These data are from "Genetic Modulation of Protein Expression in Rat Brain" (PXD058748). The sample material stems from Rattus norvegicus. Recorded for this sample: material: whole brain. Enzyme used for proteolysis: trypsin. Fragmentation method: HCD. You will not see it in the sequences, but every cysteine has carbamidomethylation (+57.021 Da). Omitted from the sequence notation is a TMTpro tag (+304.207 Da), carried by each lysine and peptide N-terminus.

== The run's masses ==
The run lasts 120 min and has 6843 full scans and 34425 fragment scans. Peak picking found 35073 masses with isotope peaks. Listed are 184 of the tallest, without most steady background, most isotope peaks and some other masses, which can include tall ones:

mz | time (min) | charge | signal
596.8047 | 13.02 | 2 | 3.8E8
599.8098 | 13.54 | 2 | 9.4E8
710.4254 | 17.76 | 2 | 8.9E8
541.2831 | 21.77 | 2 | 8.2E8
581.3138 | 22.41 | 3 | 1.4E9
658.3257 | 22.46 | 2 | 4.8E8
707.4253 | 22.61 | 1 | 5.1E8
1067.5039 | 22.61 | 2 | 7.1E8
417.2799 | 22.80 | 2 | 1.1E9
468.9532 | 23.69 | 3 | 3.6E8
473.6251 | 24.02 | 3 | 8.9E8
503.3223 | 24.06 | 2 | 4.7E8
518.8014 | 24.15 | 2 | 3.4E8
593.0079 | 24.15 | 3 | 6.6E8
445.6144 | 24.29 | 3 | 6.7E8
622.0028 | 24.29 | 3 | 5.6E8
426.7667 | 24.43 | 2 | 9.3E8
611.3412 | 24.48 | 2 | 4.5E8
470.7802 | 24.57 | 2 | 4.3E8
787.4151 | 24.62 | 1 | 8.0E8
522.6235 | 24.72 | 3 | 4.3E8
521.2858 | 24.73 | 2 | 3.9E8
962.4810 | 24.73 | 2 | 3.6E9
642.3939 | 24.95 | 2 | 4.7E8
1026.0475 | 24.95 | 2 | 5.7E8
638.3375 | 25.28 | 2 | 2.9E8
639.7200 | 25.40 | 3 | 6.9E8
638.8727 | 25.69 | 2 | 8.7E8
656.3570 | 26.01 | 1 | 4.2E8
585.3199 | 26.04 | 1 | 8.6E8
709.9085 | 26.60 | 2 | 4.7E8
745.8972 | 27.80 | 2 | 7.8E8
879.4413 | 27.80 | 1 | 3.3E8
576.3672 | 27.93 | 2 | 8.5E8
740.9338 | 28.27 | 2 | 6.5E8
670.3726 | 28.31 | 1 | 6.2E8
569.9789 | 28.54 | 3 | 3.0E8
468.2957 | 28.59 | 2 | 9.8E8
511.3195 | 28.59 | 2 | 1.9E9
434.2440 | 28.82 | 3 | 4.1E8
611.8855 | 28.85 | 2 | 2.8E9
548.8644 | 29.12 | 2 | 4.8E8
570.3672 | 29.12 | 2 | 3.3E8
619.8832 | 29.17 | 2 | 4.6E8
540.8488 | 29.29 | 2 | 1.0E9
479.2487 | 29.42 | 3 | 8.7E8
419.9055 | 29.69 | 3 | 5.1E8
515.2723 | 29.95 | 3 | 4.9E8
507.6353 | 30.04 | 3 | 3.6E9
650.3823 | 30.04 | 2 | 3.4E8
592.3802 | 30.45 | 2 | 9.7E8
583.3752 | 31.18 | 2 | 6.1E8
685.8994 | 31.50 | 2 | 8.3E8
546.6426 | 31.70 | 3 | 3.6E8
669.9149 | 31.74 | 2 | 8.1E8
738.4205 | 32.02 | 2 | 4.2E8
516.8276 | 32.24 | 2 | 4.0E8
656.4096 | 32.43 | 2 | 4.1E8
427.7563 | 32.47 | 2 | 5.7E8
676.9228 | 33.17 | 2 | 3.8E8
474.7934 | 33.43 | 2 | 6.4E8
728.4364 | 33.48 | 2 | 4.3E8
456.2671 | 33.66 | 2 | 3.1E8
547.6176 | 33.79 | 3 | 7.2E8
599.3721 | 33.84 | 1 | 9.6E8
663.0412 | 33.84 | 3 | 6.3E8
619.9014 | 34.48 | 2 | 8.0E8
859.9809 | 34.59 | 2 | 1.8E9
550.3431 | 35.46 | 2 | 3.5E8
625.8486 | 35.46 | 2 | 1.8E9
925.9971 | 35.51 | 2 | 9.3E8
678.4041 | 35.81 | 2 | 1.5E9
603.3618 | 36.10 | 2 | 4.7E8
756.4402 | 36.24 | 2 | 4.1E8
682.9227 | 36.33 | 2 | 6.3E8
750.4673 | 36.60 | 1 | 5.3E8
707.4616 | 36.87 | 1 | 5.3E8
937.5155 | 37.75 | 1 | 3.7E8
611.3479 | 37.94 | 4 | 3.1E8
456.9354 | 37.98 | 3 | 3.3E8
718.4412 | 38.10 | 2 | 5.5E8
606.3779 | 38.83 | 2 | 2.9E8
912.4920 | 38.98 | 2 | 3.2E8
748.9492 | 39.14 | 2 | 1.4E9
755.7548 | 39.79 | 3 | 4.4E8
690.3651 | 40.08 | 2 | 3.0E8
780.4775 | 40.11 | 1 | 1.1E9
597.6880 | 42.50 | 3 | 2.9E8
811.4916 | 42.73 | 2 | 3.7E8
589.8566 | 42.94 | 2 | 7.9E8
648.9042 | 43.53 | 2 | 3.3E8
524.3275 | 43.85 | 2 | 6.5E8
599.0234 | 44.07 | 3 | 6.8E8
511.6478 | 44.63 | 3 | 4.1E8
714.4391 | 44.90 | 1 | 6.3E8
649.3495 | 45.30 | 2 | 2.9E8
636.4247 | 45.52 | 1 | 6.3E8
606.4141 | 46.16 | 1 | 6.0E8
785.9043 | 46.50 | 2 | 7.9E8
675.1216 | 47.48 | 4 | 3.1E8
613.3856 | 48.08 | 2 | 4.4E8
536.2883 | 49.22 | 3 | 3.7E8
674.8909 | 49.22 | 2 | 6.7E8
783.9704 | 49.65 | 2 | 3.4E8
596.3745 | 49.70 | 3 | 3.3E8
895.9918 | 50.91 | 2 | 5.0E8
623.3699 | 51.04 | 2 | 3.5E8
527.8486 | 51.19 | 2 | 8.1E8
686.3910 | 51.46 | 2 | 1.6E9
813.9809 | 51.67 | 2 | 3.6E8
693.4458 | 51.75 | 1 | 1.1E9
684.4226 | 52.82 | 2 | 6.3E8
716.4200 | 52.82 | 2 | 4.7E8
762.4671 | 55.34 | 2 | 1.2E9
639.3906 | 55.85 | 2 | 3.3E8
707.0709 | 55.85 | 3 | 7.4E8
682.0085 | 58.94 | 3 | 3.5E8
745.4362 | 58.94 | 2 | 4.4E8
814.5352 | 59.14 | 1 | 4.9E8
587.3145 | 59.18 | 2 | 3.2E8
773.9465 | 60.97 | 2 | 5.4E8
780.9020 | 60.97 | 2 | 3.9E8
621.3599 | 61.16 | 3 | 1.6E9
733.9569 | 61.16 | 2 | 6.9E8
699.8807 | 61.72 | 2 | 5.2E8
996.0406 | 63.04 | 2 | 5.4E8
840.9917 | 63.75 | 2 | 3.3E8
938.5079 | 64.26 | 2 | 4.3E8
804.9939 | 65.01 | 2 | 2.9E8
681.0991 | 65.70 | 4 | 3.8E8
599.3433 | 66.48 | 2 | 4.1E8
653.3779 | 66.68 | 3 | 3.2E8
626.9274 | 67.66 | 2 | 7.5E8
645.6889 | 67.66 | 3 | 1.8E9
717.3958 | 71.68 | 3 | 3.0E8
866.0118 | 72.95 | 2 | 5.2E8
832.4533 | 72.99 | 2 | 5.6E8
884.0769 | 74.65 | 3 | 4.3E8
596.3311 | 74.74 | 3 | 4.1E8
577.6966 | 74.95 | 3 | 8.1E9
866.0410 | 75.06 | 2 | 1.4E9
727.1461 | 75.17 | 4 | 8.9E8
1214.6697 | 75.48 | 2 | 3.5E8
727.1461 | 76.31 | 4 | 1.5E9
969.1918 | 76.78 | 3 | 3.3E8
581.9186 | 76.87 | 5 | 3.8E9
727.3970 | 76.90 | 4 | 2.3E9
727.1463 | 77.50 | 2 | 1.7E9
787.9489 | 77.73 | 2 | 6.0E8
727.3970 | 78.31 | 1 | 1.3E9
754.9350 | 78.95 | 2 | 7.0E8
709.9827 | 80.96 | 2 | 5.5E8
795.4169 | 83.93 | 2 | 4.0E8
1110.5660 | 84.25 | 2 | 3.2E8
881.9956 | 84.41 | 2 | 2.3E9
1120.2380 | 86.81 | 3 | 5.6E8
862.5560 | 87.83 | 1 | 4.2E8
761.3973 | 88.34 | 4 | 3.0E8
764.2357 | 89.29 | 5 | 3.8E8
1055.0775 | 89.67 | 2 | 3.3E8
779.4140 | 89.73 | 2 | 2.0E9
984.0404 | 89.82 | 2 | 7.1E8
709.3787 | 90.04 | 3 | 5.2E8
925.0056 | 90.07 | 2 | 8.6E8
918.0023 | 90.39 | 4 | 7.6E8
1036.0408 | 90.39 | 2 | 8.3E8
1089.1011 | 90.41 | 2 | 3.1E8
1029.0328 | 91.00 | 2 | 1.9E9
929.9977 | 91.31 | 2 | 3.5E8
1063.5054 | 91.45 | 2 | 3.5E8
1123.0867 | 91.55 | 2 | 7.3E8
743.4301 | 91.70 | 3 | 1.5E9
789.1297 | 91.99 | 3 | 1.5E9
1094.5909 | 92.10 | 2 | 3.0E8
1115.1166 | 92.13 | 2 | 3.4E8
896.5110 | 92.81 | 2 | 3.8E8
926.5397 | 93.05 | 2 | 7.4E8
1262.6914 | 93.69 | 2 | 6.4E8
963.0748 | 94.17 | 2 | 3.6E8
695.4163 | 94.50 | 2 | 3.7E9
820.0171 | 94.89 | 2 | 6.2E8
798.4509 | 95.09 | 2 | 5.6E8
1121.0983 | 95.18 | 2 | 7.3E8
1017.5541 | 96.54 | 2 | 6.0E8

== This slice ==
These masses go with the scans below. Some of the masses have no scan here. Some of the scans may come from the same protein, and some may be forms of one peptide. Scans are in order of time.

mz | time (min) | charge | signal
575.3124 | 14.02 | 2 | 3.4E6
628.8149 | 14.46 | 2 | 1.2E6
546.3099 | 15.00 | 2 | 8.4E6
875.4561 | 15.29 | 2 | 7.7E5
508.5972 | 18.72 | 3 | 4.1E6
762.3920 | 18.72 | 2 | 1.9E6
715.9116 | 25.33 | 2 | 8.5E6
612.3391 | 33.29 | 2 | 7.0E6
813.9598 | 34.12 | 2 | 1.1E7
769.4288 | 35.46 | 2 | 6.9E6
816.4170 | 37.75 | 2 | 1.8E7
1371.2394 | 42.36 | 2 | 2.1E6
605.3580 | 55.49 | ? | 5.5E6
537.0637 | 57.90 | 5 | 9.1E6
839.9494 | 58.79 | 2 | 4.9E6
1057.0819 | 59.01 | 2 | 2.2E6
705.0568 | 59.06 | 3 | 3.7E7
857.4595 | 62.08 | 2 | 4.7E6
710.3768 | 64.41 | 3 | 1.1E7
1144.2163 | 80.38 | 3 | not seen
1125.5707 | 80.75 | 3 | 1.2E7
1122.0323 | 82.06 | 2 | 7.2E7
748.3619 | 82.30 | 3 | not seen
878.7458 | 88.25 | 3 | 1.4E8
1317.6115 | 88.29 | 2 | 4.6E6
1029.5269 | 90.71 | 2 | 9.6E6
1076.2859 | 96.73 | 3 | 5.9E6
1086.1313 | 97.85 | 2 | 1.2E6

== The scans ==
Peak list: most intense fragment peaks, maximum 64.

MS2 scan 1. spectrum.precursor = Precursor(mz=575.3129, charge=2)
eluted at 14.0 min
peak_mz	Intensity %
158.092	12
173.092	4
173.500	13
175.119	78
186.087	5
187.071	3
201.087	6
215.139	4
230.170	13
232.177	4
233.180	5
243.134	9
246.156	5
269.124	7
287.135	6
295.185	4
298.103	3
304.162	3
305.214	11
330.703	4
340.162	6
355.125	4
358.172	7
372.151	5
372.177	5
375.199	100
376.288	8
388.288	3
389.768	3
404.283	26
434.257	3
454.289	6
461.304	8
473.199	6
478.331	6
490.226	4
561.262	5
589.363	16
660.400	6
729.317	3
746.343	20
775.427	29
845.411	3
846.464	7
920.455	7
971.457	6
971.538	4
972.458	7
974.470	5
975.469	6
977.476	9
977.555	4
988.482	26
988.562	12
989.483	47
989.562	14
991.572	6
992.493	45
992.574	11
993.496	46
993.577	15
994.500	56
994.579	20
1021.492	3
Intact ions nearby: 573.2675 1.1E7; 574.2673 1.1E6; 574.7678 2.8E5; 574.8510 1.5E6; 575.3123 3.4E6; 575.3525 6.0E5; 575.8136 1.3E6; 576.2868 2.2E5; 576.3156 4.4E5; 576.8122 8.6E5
Explained peaks:
158.092	y1-NH3
173.092	AE-CO internal
175.119	y1
186.087	GQ internal
187.071	AD internal
201.087	AE internal
287.135	y2-NH3
304.162	y2
305.214	tag ion
358.172	y3-NH3
372.151	GQAD internal
375.199	y3
376.288	a1
404.283	b1
461.304	b2
473.199	y4-NH3
490.226	y4
561.262	y5
589.363	b3
660.400	b4
729.317	y7-NH3
746.343	y7
775.427	b5
846.464	b6
Sequences that fit:
* VGQADAER (very strong, 99%)

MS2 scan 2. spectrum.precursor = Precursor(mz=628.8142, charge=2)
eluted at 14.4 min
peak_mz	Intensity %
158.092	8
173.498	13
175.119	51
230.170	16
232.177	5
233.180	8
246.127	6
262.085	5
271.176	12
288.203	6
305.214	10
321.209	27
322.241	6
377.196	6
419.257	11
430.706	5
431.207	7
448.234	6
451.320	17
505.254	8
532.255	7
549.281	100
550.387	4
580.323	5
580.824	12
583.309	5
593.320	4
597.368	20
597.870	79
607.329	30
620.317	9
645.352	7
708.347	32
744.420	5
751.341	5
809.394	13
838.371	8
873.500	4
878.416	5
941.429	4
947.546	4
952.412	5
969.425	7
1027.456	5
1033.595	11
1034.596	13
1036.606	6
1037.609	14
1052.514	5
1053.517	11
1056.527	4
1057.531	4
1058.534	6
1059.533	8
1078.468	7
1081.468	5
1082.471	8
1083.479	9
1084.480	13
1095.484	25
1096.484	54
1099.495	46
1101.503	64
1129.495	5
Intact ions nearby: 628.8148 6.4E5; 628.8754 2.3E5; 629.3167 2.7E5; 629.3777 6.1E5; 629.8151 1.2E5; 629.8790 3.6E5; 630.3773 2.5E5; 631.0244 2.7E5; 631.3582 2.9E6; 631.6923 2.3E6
Explained peaks:
158.092	y1-NH3
175.119	y1
271.176	y2-NH3
288.203	y2
305.214	tag ion
419.257	b1
431.207	y3-NH3
448.234	y3
532.255	y4-NH3
549.281	y4
593.320	b3
708.347	b4
751.341	y6
809.394	b5
838.371	y7
941.429	a6
969.425	b6
Sequences that fit:
* NSSDTCLR (very strong, 99%)

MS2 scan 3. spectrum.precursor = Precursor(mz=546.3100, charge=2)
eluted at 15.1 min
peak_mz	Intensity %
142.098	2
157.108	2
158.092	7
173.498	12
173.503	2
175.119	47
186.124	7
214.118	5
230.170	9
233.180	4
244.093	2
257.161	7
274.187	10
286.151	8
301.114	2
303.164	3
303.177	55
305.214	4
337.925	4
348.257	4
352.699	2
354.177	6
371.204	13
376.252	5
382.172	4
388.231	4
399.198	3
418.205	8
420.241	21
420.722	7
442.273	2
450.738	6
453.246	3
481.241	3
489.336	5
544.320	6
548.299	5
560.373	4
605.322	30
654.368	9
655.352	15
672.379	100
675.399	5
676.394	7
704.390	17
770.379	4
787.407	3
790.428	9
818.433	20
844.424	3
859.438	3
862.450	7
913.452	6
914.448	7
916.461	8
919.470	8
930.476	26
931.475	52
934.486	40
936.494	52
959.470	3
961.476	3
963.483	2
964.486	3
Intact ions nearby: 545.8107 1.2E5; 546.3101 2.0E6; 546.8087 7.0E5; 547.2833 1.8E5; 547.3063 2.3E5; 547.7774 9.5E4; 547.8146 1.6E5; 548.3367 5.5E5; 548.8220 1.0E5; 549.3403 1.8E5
Explained peaks:
157.108	y1-H2O
158.092	y1-NH3
175.119	y1
186.124	VN-CO internal
214.118	VN internal
257.161	y2-NH3
274.187	y2
305.214	tag ion
371.204	y3-NH3
388.231	y3
399.198	QGVN internal
420.241	b1
544.320	y5
548.299	b2
605.322	b3
655.352	y6-NH3
672.379	y6
676.394	a4
704.390	b4
818.433	b5
Sequences that fit:
* DQGVNVR (very strong, 99%)

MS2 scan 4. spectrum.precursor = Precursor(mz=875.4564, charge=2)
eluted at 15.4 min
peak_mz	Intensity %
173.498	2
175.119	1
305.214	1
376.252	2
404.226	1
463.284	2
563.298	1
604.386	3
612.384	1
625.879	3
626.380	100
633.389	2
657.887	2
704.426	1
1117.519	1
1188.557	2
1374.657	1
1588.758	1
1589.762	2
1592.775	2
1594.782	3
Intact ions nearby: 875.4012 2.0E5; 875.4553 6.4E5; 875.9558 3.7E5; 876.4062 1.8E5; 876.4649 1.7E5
Explained peaks:
175.119	y1
305.214	tag ion
376.252	b1
404.226	y3
463.284	b2
633.389	b4
704.426	b5
1117.519	y9
1188.557	y10
1374.657	y12
Sequences that fit:
* ASVAAQQQEETQR (strong, 90%)

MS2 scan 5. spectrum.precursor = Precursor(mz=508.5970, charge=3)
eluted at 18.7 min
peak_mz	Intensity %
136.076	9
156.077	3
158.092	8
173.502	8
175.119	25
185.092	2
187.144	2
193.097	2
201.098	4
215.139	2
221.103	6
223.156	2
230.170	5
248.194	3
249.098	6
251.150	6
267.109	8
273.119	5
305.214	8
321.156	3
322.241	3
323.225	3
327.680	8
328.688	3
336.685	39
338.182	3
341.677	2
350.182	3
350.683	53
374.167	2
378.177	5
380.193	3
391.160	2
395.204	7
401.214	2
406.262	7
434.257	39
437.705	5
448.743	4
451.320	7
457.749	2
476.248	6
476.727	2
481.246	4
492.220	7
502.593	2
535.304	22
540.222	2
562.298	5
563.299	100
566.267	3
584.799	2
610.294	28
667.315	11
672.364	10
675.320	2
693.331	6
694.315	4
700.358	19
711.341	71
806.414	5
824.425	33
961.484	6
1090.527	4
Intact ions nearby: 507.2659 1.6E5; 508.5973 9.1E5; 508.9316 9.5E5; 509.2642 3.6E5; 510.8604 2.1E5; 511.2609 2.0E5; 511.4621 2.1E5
Explained peaks:
136.076	Y immonium
158.092	y1-NH3
175.119	y1
187.144	LT-CO internal
215.139	LT internal
223.156	HL-CO internal
249.098	EH-H2O internal
251.150	HL internal
267.109	EH internal
273.119	TNG internal
305.214	tag ion
321.156	y2-NH3
338.182	y2
341.677	b3-H2O²⁺
350.683	b3²⁺
374.167	TTNG internal
378.177	y3-NH3
380.193	EHL internal
395.204	y3
406.262	a1
434.257	b1
448.743	b5-H2O²⁺
457.749	b5²⁺
481.246	y8²⁺
492.220	y4-NH3
502.593	precursor-H2O³⁺
535.304	a2
563.299	b2
584.799	b8-H2O²⁺
610.294	y5
672.364	a3
693.331	y6-H2O
694.315	y6-NH3
700.358	b3
711.341	y6
806.414	y7-H2O
824.425	y7
961.484	y8
1090.527	y9
Sequences that fit:
* EEHLTTNGYR (very strong, 99%)

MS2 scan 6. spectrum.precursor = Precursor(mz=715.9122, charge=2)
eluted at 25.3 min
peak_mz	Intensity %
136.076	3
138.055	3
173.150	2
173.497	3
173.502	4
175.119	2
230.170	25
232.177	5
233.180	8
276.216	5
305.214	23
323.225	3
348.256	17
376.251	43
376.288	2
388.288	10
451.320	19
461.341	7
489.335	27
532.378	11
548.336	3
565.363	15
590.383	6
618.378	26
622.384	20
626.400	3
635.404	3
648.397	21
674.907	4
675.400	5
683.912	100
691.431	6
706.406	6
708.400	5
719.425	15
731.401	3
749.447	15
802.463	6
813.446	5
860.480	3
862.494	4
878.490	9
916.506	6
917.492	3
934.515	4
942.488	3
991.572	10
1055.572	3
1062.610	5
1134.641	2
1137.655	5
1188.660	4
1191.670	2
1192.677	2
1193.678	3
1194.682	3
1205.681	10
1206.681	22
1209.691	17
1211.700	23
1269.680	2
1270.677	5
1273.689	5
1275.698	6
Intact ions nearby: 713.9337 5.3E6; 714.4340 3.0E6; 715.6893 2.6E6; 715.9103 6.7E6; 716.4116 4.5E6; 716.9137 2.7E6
Explained peaks:
305.214	tag ion
348.256	a1
376.251	b1
451.320	y1
461.341	a2
489.335	b2
548.336	y2-NH3
565.363	y2
590.383	a3
618.378	b3
648.397	y3-CH4SO
683.912	precursor-CH4SO²⁺
691.431	a4
719.425	b4
749.447	y4-CH4SO
802.463	b5-CH4SO
813.446	y4
878.490	y5-CH4SO
916.506	b6-CH4SO
942.488	y5
991.572	y6-CH4SO
1055.572	y6
Sequences that fit:
* ALETM[Oxidation]NK (very strong, 99%)

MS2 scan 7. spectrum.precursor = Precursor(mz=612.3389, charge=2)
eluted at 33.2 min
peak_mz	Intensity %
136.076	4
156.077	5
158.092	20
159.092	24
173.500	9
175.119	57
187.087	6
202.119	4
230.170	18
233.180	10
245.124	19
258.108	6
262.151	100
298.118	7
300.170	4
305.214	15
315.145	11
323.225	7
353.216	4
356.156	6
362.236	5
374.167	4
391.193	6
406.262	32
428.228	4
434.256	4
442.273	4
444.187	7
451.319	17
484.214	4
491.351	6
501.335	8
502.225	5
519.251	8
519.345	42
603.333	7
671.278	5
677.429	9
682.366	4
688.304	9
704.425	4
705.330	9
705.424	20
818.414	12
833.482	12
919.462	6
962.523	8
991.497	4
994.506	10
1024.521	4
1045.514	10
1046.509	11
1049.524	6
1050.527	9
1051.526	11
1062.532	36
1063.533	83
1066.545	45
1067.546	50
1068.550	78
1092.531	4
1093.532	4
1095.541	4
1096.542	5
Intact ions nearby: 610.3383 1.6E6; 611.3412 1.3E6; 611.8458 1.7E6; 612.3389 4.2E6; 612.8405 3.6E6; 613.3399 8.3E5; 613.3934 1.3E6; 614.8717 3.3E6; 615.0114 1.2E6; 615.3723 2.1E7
Explained peaks:
158.092	y1-NH3
159.092	W immonium
175.119	y1
245.124	y2-NH3
258.108	QE internal
262.151	y2
300.170	IW internal
305.214	tag ion
315.145	WQ internal
374.167	y3-NH3
391.193	y3
406.262	b1
428.228	IWQ internal
444.187	WQE internal
491.351	a2
501.335	b2-H2O
502.225	y4-NH3
519.251	y4
519.345	b2
603.333	precursor-H2O²⁺
677.429	a3
688.304	y5-NH3
705.330	y5
705.424	b3
818.414	y6
833.482	b4
962.523	b5
Sequences that fit:
* TIWQESR (very strong, 99%)

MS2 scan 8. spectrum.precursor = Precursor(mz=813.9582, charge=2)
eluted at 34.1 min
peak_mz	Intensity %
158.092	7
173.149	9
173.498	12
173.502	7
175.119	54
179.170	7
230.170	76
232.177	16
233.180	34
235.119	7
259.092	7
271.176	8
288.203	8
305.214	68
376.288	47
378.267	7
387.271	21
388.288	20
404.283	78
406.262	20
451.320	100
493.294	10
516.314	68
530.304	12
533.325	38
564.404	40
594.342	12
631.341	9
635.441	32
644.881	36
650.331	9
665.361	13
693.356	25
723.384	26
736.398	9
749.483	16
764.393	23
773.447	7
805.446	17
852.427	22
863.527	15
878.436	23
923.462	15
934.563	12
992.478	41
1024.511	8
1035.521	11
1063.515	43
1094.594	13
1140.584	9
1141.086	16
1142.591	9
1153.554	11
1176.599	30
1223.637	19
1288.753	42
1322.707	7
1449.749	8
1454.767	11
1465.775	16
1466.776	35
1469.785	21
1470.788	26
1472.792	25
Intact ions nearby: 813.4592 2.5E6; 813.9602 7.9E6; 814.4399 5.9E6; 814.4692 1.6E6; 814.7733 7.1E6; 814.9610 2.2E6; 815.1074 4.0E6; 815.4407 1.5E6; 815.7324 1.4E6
Explained peaks:
305.214	tag ion
376.288	a1
404.283	b1
451.320	y1
533.325	b2
564.404	y2
635.441	y3
665.361	a3
693.356	b3
736.398	a4
749.483	y4
764.393	b4
805.446	precursor-NH3²⁺
863.527	y5
878.436	b5
934.563	y6
992.478	b6
1035.521	a7
1063.515	b7
1094.594	y7
1176.599	b8
1223.637	y8
Sequences that fit:
* VECANNALK (very strong, 99%)
Probably co-isolated: TSTEEATEPQKDEVLR, charge 3, m/z 814.44; its peaks: y1 175.119, y2 288.203, y3 387.271, b2 493.294, y4 516.314, b3 594.342, y5 631.341, b4 723.384, b5 852.427, b6 923.462, b7 1024.511, b8 1153.554, y8 1288.753

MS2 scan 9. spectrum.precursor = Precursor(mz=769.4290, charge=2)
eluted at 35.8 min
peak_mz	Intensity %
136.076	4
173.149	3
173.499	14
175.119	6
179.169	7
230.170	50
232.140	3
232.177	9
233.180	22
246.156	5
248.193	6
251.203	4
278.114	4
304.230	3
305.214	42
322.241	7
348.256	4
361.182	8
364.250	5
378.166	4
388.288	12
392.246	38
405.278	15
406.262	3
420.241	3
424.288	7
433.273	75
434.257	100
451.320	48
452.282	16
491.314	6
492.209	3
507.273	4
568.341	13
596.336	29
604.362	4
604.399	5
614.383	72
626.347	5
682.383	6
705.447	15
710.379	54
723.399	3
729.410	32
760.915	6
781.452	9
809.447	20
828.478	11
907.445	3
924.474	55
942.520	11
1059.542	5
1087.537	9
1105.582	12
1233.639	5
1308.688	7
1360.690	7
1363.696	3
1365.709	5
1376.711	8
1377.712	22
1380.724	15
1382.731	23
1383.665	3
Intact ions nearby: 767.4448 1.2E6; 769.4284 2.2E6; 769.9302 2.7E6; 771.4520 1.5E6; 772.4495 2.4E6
Explained peaks:
136.076	Y immonium
278.114	YN internal
305.214	tag ion
378.166	VDY internal
405.278	a1
433.273	b1
451.320	y1
492.209	YNVD internal
568.341	a2
596.336	b2
614.383	y2
682.383	a3
710.379	b3
729.410	y3
760.915	precursor-NH3²⁺
781.452	a4
809.447	b4
828.478	y4
907.445	b5-NH3
924.474	b5
942.520	y5
1059.542	a6
1087.537	b6
1105.582	y6
Sequences that fit:
* QYNVDYK (very strong, 99%)

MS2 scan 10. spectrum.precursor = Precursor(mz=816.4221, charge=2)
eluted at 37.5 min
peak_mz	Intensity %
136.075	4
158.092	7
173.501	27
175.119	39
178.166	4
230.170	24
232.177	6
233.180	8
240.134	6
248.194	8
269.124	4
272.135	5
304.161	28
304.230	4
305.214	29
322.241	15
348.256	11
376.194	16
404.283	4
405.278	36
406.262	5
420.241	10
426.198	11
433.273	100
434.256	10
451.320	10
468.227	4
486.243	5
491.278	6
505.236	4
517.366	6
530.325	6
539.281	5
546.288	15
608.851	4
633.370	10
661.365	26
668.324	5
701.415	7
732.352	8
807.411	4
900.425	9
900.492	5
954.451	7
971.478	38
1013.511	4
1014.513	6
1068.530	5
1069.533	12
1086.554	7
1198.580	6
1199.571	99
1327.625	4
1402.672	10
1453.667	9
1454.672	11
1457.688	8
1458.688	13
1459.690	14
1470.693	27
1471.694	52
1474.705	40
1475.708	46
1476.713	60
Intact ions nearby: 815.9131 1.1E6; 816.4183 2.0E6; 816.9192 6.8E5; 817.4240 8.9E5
Explained peaks:
158.092	y1-NH3
175.119	y1
240.134	PAA internal
304.161	y2
305.214	tag ion
405.278	a1
426.198	PAAGE internal
433.273	b1
468.227	PMPAA internal
486.243	y9²⁺
530.325	b2
539.281	PAAGEL internal
546.288	y4
633.370	a3
661.365	b3
732.352	y6
807.411	precursor-H2O²⁺
900.492	b6
954.451	y9-NH3
971.478	y9
1069.533	b8-NH3
1086.554	b8
1199.571	y11
Sequences that fit:
* QPMPAAGELEER (very strong, 99%)
Probably co-isolated: EESSYLLESNR, charge 2, m/z 815.91; its peaks: y3 376.194, y4 505.236, b5 900.425, b6 1013.511, y9 1068.530

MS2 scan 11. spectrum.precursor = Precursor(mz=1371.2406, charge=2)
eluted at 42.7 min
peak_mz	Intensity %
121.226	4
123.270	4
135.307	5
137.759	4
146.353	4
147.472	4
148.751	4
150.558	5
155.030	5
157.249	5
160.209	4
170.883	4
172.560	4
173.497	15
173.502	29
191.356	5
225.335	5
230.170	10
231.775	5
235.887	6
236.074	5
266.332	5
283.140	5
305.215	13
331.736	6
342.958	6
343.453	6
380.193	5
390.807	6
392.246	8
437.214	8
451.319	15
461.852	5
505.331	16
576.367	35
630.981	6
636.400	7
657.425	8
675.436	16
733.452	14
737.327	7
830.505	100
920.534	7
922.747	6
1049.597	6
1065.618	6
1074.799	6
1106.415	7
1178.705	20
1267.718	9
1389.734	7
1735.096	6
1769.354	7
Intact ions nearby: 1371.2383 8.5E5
Explained peaks:
283.140	GPQ internal
305.215	tag ion
380.193	GPQP internal
392.246	b1
437.214	PGGPQ internal
451.319	y1
505.331	b2
576.367	b3
636.400	y3
657.425	b4-H2O
675.436	b4
733.452	y4
830.505	y5
920.534	b7
Sequences that fit:
* SLAVSSAQQPDSPGGPQPPGQK (strong, 90%)

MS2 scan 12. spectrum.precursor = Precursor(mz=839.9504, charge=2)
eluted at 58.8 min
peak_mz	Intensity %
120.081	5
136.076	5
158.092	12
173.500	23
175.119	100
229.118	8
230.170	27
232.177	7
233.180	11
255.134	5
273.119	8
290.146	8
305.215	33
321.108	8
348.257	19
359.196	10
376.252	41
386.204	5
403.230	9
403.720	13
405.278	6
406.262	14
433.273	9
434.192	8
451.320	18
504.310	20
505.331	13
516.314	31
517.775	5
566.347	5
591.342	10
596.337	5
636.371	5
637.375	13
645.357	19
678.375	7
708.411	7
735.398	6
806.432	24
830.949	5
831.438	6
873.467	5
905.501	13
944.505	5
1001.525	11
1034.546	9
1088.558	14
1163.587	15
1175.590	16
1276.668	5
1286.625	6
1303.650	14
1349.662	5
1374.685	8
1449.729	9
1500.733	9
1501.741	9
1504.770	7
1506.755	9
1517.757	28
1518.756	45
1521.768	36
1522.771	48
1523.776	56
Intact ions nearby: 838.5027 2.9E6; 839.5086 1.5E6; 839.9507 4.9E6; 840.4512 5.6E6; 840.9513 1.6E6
Explained peaks:
158.092	y1-NH3
175.119	y1
229.118	VE internal
273.119	y2-NH3
290.146	y2
305.215	tag ion
348.257	a1
376.252	b1
386.204	y3-NH3
403.230	y3
504.310	b2
516.314	y4
591.342	b3
645.357	y5
678.375	b4
735.398	b5
806.432	b6
830.949	precursor-H2O²⁺
831.438	precursor-NH3²⁺
873.467	y7
905.501	b7
944.505	y8
1001.525	y9
1034.546	b8
1088.558	y10
1163.587	b9
1175.590	y11
1276.668	b10
1286.625	y12-NH3
1303.650	y12
1504.770	b12
Sequences that fit:
* AQSSGAVEEILDR (very strong, 99%)

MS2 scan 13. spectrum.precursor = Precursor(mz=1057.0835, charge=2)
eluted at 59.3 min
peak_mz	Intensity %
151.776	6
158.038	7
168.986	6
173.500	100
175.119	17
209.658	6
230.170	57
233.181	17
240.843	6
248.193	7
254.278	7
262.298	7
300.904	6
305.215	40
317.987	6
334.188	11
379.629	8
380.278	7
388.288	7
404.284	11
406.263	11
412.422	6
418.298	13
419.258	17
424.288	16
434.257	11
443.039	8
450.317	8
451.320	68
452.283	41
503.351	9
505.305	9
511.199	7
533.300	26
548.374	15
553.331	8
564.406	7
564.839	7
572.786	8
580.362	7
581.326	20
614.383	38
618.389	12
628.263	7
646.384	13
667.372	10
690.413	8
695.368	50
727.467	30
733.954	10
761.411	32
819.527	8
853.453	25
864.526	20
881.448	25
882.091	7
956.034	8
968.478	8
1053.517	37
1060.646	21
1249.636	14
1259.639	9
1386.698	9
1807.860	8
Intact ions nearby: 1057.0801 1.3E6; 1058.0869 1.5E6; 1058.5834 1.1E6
Explained peaks:
305.215	tag ion
334.188	PVH internal
419.258	b1
451.320	y1
505.305	a2
533.300	b2
614.383	y2
618.389	a3
646.384	b3
727.467	y3
761.411	b4
864.526	y4
1053.517	b6
1060.646	y6
1249.636	b8
1386.698	b9
Sequences that fit:
* NNIDYEPVHLYK (very strong, 99%)

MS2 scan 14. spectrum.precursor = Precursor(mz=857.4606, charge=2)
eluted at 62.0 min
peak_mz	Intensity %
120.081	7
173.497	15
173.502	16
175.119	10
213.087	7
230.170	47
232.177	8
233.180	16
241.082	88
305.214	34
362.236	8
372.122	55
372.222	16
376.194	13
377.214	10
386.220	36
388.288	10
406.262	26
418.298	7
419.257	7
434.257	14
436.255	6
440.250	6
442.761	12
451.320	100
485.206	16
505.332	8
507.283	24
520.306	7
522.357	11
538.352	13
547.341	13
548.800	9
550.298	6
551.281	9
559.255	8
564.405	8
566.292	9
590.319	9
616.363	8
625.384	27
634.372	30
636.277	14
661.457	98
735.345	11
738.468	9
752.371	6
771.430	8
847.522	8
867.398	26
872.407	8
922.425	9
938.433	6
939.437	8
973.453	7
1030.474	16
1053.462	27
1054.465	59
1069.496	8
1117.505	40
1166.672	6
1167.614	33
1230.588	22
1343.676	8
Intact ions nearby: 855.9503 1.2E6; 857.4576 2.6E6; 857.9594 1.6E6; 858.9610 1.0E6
Explained peaks:
305.214	tag ion
406.262	b1
451.320	y1
564.405	y2
566.292	b2
661.457	y3
752.371	b3
847.522	y5
867.398	b4
938.433	b5
1053.462	b6
Sequences that fit:
* TCWDADPLK (very strong, 99%)

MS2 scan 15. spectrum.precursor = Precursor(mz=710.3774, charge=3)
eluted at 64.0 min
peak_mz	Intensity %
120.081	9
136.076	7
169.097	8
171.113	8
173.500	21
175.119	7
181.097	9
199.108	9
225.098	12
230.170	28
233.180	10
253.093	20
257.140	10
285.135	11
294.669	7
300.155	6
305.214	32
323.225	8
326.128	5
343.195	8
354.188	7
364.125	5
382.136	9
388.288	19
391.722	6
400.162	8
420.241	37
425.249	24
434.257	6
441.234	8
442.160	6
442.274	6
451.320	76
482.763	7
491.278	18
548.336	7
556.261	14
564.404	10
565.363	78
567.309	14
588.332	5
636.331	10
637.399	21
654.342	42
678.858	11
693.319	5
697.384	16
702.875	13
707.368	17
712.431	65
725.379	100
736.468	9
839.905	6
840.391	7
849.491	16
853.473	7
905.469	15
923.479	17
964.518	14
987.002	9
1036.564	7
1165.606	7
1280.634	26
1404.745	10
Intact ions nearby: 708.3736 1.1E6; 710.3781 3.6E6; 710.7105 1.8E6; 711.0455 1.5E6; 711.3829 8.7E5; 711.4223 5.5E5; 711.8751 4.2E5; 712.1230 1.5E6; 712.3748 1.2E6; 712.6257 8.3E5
Explained peaks:
120.081	F immonium
169.097	AP internal
171.113	PT-CO internal
181.097	PT-H2O internal
199.108	PT internal
225.098	DH-CO internal
253.093	DH internal
257.140	HF-CO internal
285.135	HF internal
305.214	tag ion
364.125	EDH-H2O internal
382.136	EDH internal
400.162	DHF internal
420.241	b1
425.249	y4²⁺
441.234	PTLE internal
451.320	y1
482.763	y5²⁺
548.336	y2-NH3
556.261	PTLED internal
565.363	y2
567.309	b2
636.331	b3-H2O
654.342	b3
693.319	PTLEDH internal
697.384	a4
702.875	y9²⁺
707.368	b4-H2O
712.431	y3
725.379	b4
839.905	b12²⁺
849.491	y4
905.469	b6-H2O
923.479	b6
964.518	y5
1036.564	b7
1165.606	b8
1280.634	b9
1404.745	y9
Sequences that fit:
* DFSAPTLEDHFNK (very strong, 99%)

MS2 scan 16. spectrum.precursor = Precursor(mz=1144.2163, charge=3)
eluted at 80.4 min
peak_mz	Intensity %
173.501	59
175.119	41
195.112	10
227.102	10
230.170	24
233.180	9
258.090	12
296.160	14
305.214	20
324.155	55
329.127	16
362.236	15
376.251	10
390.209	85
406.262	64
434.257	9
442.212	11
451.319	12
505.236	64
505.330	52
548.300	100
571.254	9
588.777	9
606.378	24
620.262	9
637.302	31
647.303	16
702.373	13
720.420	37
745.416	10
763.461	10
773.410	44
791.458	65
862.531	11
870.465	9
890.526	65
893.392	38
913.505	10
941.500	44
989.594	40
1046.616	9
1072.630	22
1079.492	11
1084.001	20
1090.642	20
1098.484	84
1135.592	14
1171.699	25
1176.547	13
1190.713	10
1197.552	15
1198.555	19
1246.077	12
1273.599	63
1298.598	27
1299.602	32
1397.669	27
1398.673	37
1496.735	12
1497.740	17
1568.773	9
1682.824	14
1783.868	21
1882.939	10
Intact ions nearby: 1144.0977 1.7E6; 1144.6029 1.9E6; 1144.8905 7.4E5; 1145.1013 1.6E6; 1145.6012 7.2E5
Explained peaks:
175.119	y1
305.214	tag ion
324.155	PPE internal
329.127	PCA internal
376.251	b1
442.212	PCAL internal
548.300	b3
571.254	PCALE internal
588.777	y10²⁺
637.302	y11²⁺
647.303	PPEPPE internal
702.373	b5
745.416	a6
773.410	b6
870.465	b7
893.392	y7
913.505	a8
941.500	b8
1079.492	y9
1084.001	y19²⁺
1176.547	y10
1273.599	y11
Sequences that fit:
* AGDPGAPAPPEPPEPCALEPPSVGPCQFER (strong, 90%)

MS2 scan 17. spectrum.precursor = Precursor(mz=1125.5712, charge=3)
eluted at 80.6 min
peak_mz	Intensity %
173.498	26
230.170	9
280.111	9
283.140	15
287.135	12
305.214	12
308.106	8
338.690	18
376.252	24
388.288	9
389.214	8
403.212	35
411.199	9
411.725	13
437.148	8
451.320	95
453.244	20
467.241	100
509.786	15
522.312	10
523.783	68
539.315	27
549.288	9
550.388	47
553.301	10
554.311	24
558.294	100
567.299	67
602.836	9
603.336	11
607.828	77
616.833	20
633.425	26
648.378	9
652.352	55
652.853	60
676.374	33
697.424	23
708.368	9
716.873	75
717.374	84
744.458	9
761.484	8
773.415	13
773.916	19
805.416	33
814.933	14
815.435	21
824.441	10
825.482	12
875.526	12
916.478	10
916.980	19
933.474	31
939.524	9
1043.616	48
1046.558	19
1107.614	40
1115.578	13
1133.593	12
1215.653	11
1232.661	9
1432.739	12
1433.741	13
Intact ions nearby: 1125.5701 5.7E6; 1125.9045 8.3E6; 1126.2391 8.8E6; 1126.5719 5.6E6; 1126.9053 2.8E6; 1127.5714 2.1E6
Explained peaks:
280.111	CF-CO internal
283.140	PAN internal
287.135	TNA internal
305.214	tag ion
308.106	CF internal
338.690	b3²⁺
376.252	b1
403.212	b4²⁺
411.199	PANQ internal
437.148	CFE internal
451.320	y1
467.241	b5²⁺
522.312	y7-CH4SO²⁺
523.783	b6²⁺
539.315	b2
550.388	y2
554.311	y7²⁺
558.294	b7-H2O²⁺
567.299	b7²⁺
607.828	b8-H2O²⁺
616.833	b8²⁺
633.425	y3-CH4SO
648.378	a3
652.352	b9²⁺
652.853	b9²⁺ 13C
676.374	b3
697.424	y3
716.873	b10²⁺
717.374	b10²⁺ 13C
761.484	y4-CH4SO
773.415	b11²⁺
773.916	b11²⁺ 13C
805.416	b4
814.933	b12-H2O²⁺
815.435	b12-H2O²⁺ 13C
825.482	y4
875.526	y5-CH4SO
916.478	b14²⁺
916.980	b14²⁺ 13C
933.474	b5
939.524	y5
1043.616	y7-CH4SO
1046.558	b6
1107.614	y7
1115.578	b7-H2O
1133.593	b7
1232.661	b8
1432.739	b10
1433.741	b10 13C
Sequences that fit:
* AYHEQLSVAEITNACFEPANQM[Oxidation]VK (very strong, 99%)

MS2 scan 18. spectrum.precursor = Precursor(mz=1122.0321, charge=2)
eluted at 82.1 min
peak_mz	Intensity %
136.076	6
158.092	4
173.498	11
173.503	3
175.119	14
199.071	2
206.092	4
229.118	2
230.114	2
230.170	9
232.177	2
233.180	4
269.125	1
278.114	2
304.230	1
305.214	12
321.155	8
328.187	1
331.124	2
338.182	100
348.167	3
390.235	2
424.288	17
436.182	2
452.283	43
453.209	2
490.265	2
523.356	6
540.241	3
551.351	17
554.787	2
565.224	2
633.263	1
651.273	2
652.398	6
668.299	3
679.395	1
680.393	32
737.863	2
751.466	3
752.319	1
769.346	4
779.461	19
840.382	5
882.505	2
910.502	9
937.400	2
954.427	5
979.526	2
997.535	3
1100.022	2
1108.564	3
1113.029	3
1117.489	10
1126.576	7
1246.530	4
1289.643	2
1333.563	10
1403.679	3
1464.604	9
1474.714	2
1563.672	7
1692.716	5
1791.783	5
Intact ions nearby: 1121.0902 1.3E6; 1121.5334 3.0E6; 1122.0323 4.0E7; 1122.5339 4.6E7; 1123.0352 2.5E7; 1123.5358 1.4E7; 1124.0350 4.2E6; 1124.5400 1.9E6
Explained peaks:
136.076	Y immonium
158.092	y1-NH3
175.119	y1
229.118	VE internal
230.114	TQ internal
278.114	YN internal
305.214	tag ion
321.155	y2-NH3
328.187	VEV internal
331.124	QSD internal
338.182	y2
424.288	a1
436.182	y3-NH3
452.283	b1
453.209	y3
523.356	a2
540.241	y4
551.351	b2
651.273	y5-NH3
652.398	a3
668.299	y5
680.393	b3
751.466	a4
752.319	y6-NH3
769.346	y6
779.461	b4
840.382	y7
882.505	a5
910.502	b5
937.400	y8-NH3
954.427	y8
979.526	b6-H2O
997.535	b6
1108.564	b7-H2O
1113.029	precursor-H2O²⁺
1117.489	y9
1126.576	b7
1246.530	y10
1289.643	b8
1333.563	y11
1403.679	b9
1464.604	y12
1474.714	b10
1563.672	y13
1692.716	y14
1791.783	y15
Sequences that fit:
* FVEVMSEYNATQSDYR (very strong, 99%)

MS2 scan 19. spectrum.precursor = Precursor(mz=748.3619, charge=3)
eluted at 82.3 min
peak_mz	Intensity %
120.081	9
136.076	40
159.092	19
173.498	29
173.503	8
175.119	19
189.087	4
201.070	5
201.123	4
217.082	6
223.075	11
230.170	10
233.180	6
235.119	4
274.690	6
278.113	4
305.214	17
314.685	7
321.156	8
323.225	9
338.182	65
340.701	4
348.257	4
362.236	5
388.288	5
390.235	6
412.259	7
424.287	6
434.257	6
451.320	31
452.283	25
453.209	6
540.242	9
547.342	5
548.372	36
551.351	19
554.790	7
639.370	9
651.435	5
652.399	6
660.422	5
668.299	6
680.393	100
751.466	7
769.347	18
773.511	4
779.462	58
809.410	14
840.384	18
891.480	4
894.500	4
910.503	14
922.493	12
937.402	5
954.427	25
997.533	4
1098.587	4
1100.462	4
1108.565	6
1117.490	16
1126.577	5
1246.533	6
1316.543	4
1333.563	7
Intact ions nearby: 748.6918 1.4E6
The same neutral mass as scan 18, in a different charge state and at about the same time. Recurring here: scan 18's y4, y5, y6, y7, y8, y9, y10 and y11.
Explained peaks:
120.081	F immonium
136.076	Y immonium
175.119	y1
189.087	SE-CO internal
217.082	SE internal
278.113	YN internal
305.214	tag ion
321.156	y2-NH3
338.182	y2
424.287	a1
452.283	b1
453.209	y3
540.242	y4
551.351	b2
652.399	a3
668.299	y5
680.393	b3
751.466	a4
769.347	y6
779.462	b4
840.384	y7
910.503	b5
937.402	y8-NH3
954.427	y8
997.533	b6
1098.587	a7
1100.462	y9-NH3
1108.565	b7-H2O
1117.490	y9
1126.577	b7
1246.533	y10
1316.543	y11-NH3
1333.563	y11
Sequences that fit:
* FVEVMSEYNATQSDYR (strong, 90%)

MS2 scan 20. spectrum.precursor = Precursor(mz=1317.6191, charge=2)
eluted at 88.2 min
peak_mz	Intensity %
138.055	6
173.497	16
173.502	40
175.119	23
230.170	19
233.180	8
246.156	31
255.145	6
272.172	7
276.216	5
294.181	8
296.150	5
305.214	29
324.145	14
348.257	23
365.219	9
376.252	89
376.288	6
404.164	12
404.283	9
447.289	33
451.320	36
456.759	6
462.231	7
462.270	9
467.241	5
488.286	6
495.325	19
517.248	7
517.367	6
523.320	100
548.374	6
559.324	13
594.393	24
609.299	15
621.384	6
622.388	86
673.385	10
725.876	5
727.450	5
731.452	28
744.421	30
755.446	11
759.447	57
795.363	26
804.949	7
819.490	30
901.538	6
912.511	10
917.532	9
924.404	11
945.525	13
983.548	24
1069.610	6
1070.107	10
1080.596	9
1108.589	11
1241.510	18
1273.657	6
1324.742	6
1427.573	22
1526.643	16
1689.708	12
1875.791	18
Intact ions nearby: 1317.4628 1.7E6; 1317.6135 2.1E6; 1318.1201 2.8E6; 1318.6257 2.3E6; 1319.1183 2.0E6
Explained peaks:
175.119	y1
246.156	y2
296.150	HW-CO internal
305.214	tag ion
324.145	HW internal
348.257	a1
376.252	b1
462.231	y4
495.325	a2
523.320	b2
594.393	a3
609.299	y5
622.388	b3
725.876	b10²⁺
731.452	a4
759.447	b4
795.363	y7
917.532	a5
924.404	y8
945.525	b5
1080.596	a6
1108.589	b6
1241.510	y11
1427.573	y13
1526.643	y14
1689.708	y15
1875.791	y16
Sequences that fit:
* AFVHWYVGEGMEEGEFSEAR (very strong, 99%)

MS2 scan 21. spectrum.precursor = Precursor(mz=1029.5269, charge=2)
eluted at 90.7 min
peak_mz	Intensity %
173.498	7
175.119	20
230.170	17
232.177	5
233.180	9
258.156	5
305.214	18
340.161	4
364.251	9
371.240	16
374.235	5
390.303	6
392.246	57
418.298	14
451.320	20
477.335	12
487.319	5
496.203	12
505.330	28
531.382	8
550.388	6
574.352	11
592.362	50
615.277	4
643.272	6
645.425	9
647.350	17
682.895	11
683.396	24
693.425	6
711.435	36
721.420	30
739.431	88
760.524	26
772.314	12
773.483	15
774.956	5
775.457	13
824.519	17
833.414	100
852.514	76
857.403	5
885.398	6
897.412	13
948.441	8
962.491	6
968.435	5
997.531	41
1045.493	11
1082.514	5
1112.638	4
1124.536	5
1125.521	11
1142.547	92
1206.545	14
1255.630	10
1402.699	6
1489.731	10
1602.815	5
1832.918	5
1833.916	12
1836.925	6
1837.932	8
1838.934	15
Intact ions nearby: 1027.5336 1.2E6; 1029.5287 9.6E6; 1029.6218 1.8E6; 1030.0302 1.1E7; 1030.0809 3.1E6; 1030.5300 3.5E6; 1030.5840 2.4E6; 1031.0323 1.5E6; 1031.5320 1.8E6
Explained peaks:
175.119	y1
258.156	y2-CH4SO
305.214	tag ion
364.251	a1
371.240	y3-CH4SO
392.246	b1
477.335	a2
487.319	b2-H2O
496.203	PPDGE internal
505.330	b2
574.352	b3-H2O
592.362	b3
643.272	PPDGEF internal
647.350	y5-CH4SO
711.435	a4
721.420	b4-H2O
739.431	b4
824.519	a5
833.414	y7-CH4SO
852.514	b5
897.412	y7
948.441	y8-CH4SO
997.531	precursor-CH4SO²⁺
1045.493	y9-CH4SO
1142.547	y10-CH4SO
1206.545	y10
1255.630	y11-CH4SO
1402.699	y12-CH4SO
1489.731	y13-CH4SO
1602.815	y14-CH4SO
Sequences that fit:
* SISFIPPDGEFELM[Oxidation]R (very strong, 99%)

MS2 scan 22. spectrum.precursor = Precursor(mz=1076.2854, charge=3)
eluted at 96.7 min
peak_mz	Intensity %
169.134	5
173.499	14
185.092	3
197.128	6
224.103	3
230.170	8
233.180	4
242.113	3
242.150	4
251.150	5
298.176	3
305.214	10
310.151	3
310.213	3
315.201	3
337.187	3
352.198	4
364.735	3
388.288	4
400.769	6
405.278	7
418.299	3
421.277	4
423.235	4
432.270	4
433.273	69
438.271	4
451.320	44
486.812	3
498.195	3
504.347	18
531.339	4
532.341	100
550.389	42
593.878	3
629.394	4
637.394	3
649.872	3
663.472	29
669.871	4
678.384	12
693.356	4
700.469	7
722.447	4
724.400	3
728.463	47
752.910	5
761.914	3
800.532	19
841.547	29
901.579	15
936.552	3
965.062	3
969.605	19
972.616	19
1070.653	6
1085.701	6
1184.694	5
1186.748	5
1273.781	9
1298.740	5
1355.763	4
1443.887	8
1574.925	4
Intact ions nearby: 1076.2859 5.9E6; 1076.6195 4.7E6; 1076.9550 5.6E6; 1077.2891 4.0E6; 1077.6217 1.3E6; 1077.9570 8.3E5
Explained peaks:
169.134	VP-CO internal
185.092	PS internal
197.128	VP internal
224.103	GPS-H2O internal
242.113	GPS internal
242.150	LQ internal
251.150	HL internal
298.176	PSL internal
305.214	tag ion
310.151	ATH internal
310.213	PVL internal
352.198	THL internal
400.769	y4²⁺
405.278	a1
423.235	IATH internal
433.273	b1
438.271	PVLQ internal
451.320	y1
486.812	y6²⁺
504.347	a2
532.341	b2
550.389	y2
593.878	y8²⁺
629.394	b3
637.394	y9²⁺
663.472	y3
700.469	a4
722.447	y11²⁺
728.463	b4
800.532	y4
841.547	b5
901.579	y5
936.552	y15²⁺
965.062	y16²⁺
969.605	b6
972.616	y6
1070.653	b7
1085.701	y7
1184.694	b8
1186.748	y8
1273.781	y9
1298.740	b9
1355.763	b10
1443.887	y11
1574.925	y12
Sequences that fit:
* QVPVLQTNNGPSLMGLSTIATHLVK (very strong, 99%)

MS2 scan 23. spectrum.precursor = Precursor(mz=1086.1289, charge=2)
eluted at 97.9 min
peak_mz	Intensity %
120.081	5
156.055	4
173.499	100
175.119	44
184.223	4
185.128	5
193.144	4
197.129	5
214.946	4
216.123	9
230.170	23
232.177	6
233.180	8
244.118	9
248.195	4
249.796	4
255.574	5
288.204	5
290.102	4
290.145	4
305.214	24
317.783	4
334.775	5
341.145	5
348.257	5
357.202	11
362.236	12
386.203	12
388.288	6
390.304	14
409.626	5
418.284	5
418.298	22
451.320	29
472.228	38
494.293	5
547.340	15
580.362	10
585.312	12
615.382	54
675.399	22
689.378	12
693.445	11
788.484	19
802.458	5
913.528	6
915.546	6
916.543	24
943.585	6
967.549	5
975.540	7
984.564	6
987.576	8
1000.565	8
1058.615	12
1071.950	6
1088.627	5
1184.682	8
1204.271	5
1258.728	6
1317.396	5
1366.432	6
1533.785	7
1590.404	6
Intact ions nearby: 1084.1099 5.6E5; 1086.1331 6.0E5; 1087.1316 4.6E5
Explained peaks:
305.214	tag ion
390.304	a1
418.298	b1
451.320	y1
547.340	b2
580.362	y2
675.399	b3
693.445	y3
788.484	b4
913.528	y5
916.543	b5
987.576	b6
1000.565	y6
1058.615	b7
1184.682	y8
1258.728	b9
Sequences that fit:
* LEQLQAALSGYLEK (very strong, 99%)

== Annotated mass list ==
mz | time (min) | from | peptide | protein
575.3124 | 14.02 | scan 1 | VGQADAER | Kif1b
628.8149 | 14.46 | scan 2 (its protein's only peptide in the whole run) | NSSDTCLR | Tbc1d22b (rests on one peptide)
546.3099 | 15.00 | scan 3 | DQGVNVR | Epn1 (or a close relative)
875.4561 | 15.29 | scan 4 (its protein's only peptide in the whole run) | ASVAAQQQEETQR | Zfp598 (rests on one peptide)
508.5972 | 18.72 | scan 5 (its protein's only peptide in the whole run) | EEHLTTNGYR | Sort1 (rests on one peptide)
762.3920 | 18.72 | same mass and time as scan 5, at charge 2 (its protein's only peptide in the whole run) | EEHLTTNGYR | Sort1 (rests on one peptide)
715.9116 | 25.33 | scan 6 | ALETM[Oxidation]NK | Myef2
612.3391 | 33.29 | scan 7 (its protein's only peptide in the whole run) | TIWQESR | Plcd1 (rests on one peptide)
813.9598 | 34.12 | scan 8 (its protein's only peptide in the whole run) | VECANNALK | Snx7 (rests on one peptide)
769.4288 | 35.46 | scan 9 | QYNVDYK | Cops4
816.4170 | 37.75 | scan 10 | QPMPAAGELEER | Fmnl1
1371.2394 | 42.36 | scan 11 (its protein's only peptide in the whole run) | SLAVSSAQQPDSPGGPQPPGQK | Habp4 (rests on one peptide)
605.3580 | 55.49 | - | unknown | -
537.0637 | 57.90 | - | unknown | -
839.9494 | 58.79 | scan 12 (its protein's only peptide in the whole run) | AQSSGAVEEILDR | Bet1l (rests on one peptide)
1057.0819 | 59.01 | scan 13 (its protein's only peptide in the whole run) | NNIDYEPVHLYK | Nt5dc3 (rests on one peptide)
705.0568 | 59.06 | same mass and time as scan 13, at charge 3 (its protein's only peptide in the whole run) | NNIDYEPVHLYK | Nt5dc3 (rests on one peptide)
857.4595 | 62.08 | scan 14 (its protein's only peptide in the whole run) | TCWDADPLK | Kit (rests on one peptide)
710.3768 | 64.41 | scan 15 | DFSAPTLEDHFNK | Mfap1a
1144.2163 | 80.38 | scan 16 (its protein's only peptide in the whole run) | AGDPGAPAPPEPPEPCALEPPSVGPCQFER | Mxra7 (rests on one peptide)
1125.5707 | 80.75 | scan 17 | AYHEQLSVAEITNACFEPANQM[Oxidation]VK | Tuba1b (or a close relative)
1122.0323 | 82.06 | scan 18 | FVEVMSEYNATQSDYR | Stx1a
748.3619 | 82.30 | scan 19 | FVEVMSEYNATQSDYR | Stx1a
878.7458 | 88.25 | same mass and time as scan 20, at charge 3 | AFVHWYVGEGMEEGEFSEAR | Tuba1b (or a close relative)
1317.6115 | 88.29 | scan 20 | AFVHWYVGEGMEEGEFSEAR | Tuba1b (or a close relative)
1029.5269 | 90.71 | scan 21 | SISFIPPDGEFELM[Oxidation]R | Ap2m1
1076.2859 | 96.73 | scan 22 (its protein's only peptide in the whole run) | QVPVLQTNNGPSLMGLSTIATHLVK | Eef1e1 (rests on one peptide)
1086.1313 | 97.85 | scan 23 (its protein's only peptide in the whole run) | LEQLQAALSGYLEK | Wdr18 (rests on one peptide)

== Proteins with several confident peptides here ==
- Scans 17 and 20: 2 peptides of Tubulin alpha-1B chain (Tuba1b, Q6P9V9). These scans cover residues 281-304 and 403-422 of its 451 residues. Each could also come from a close relative.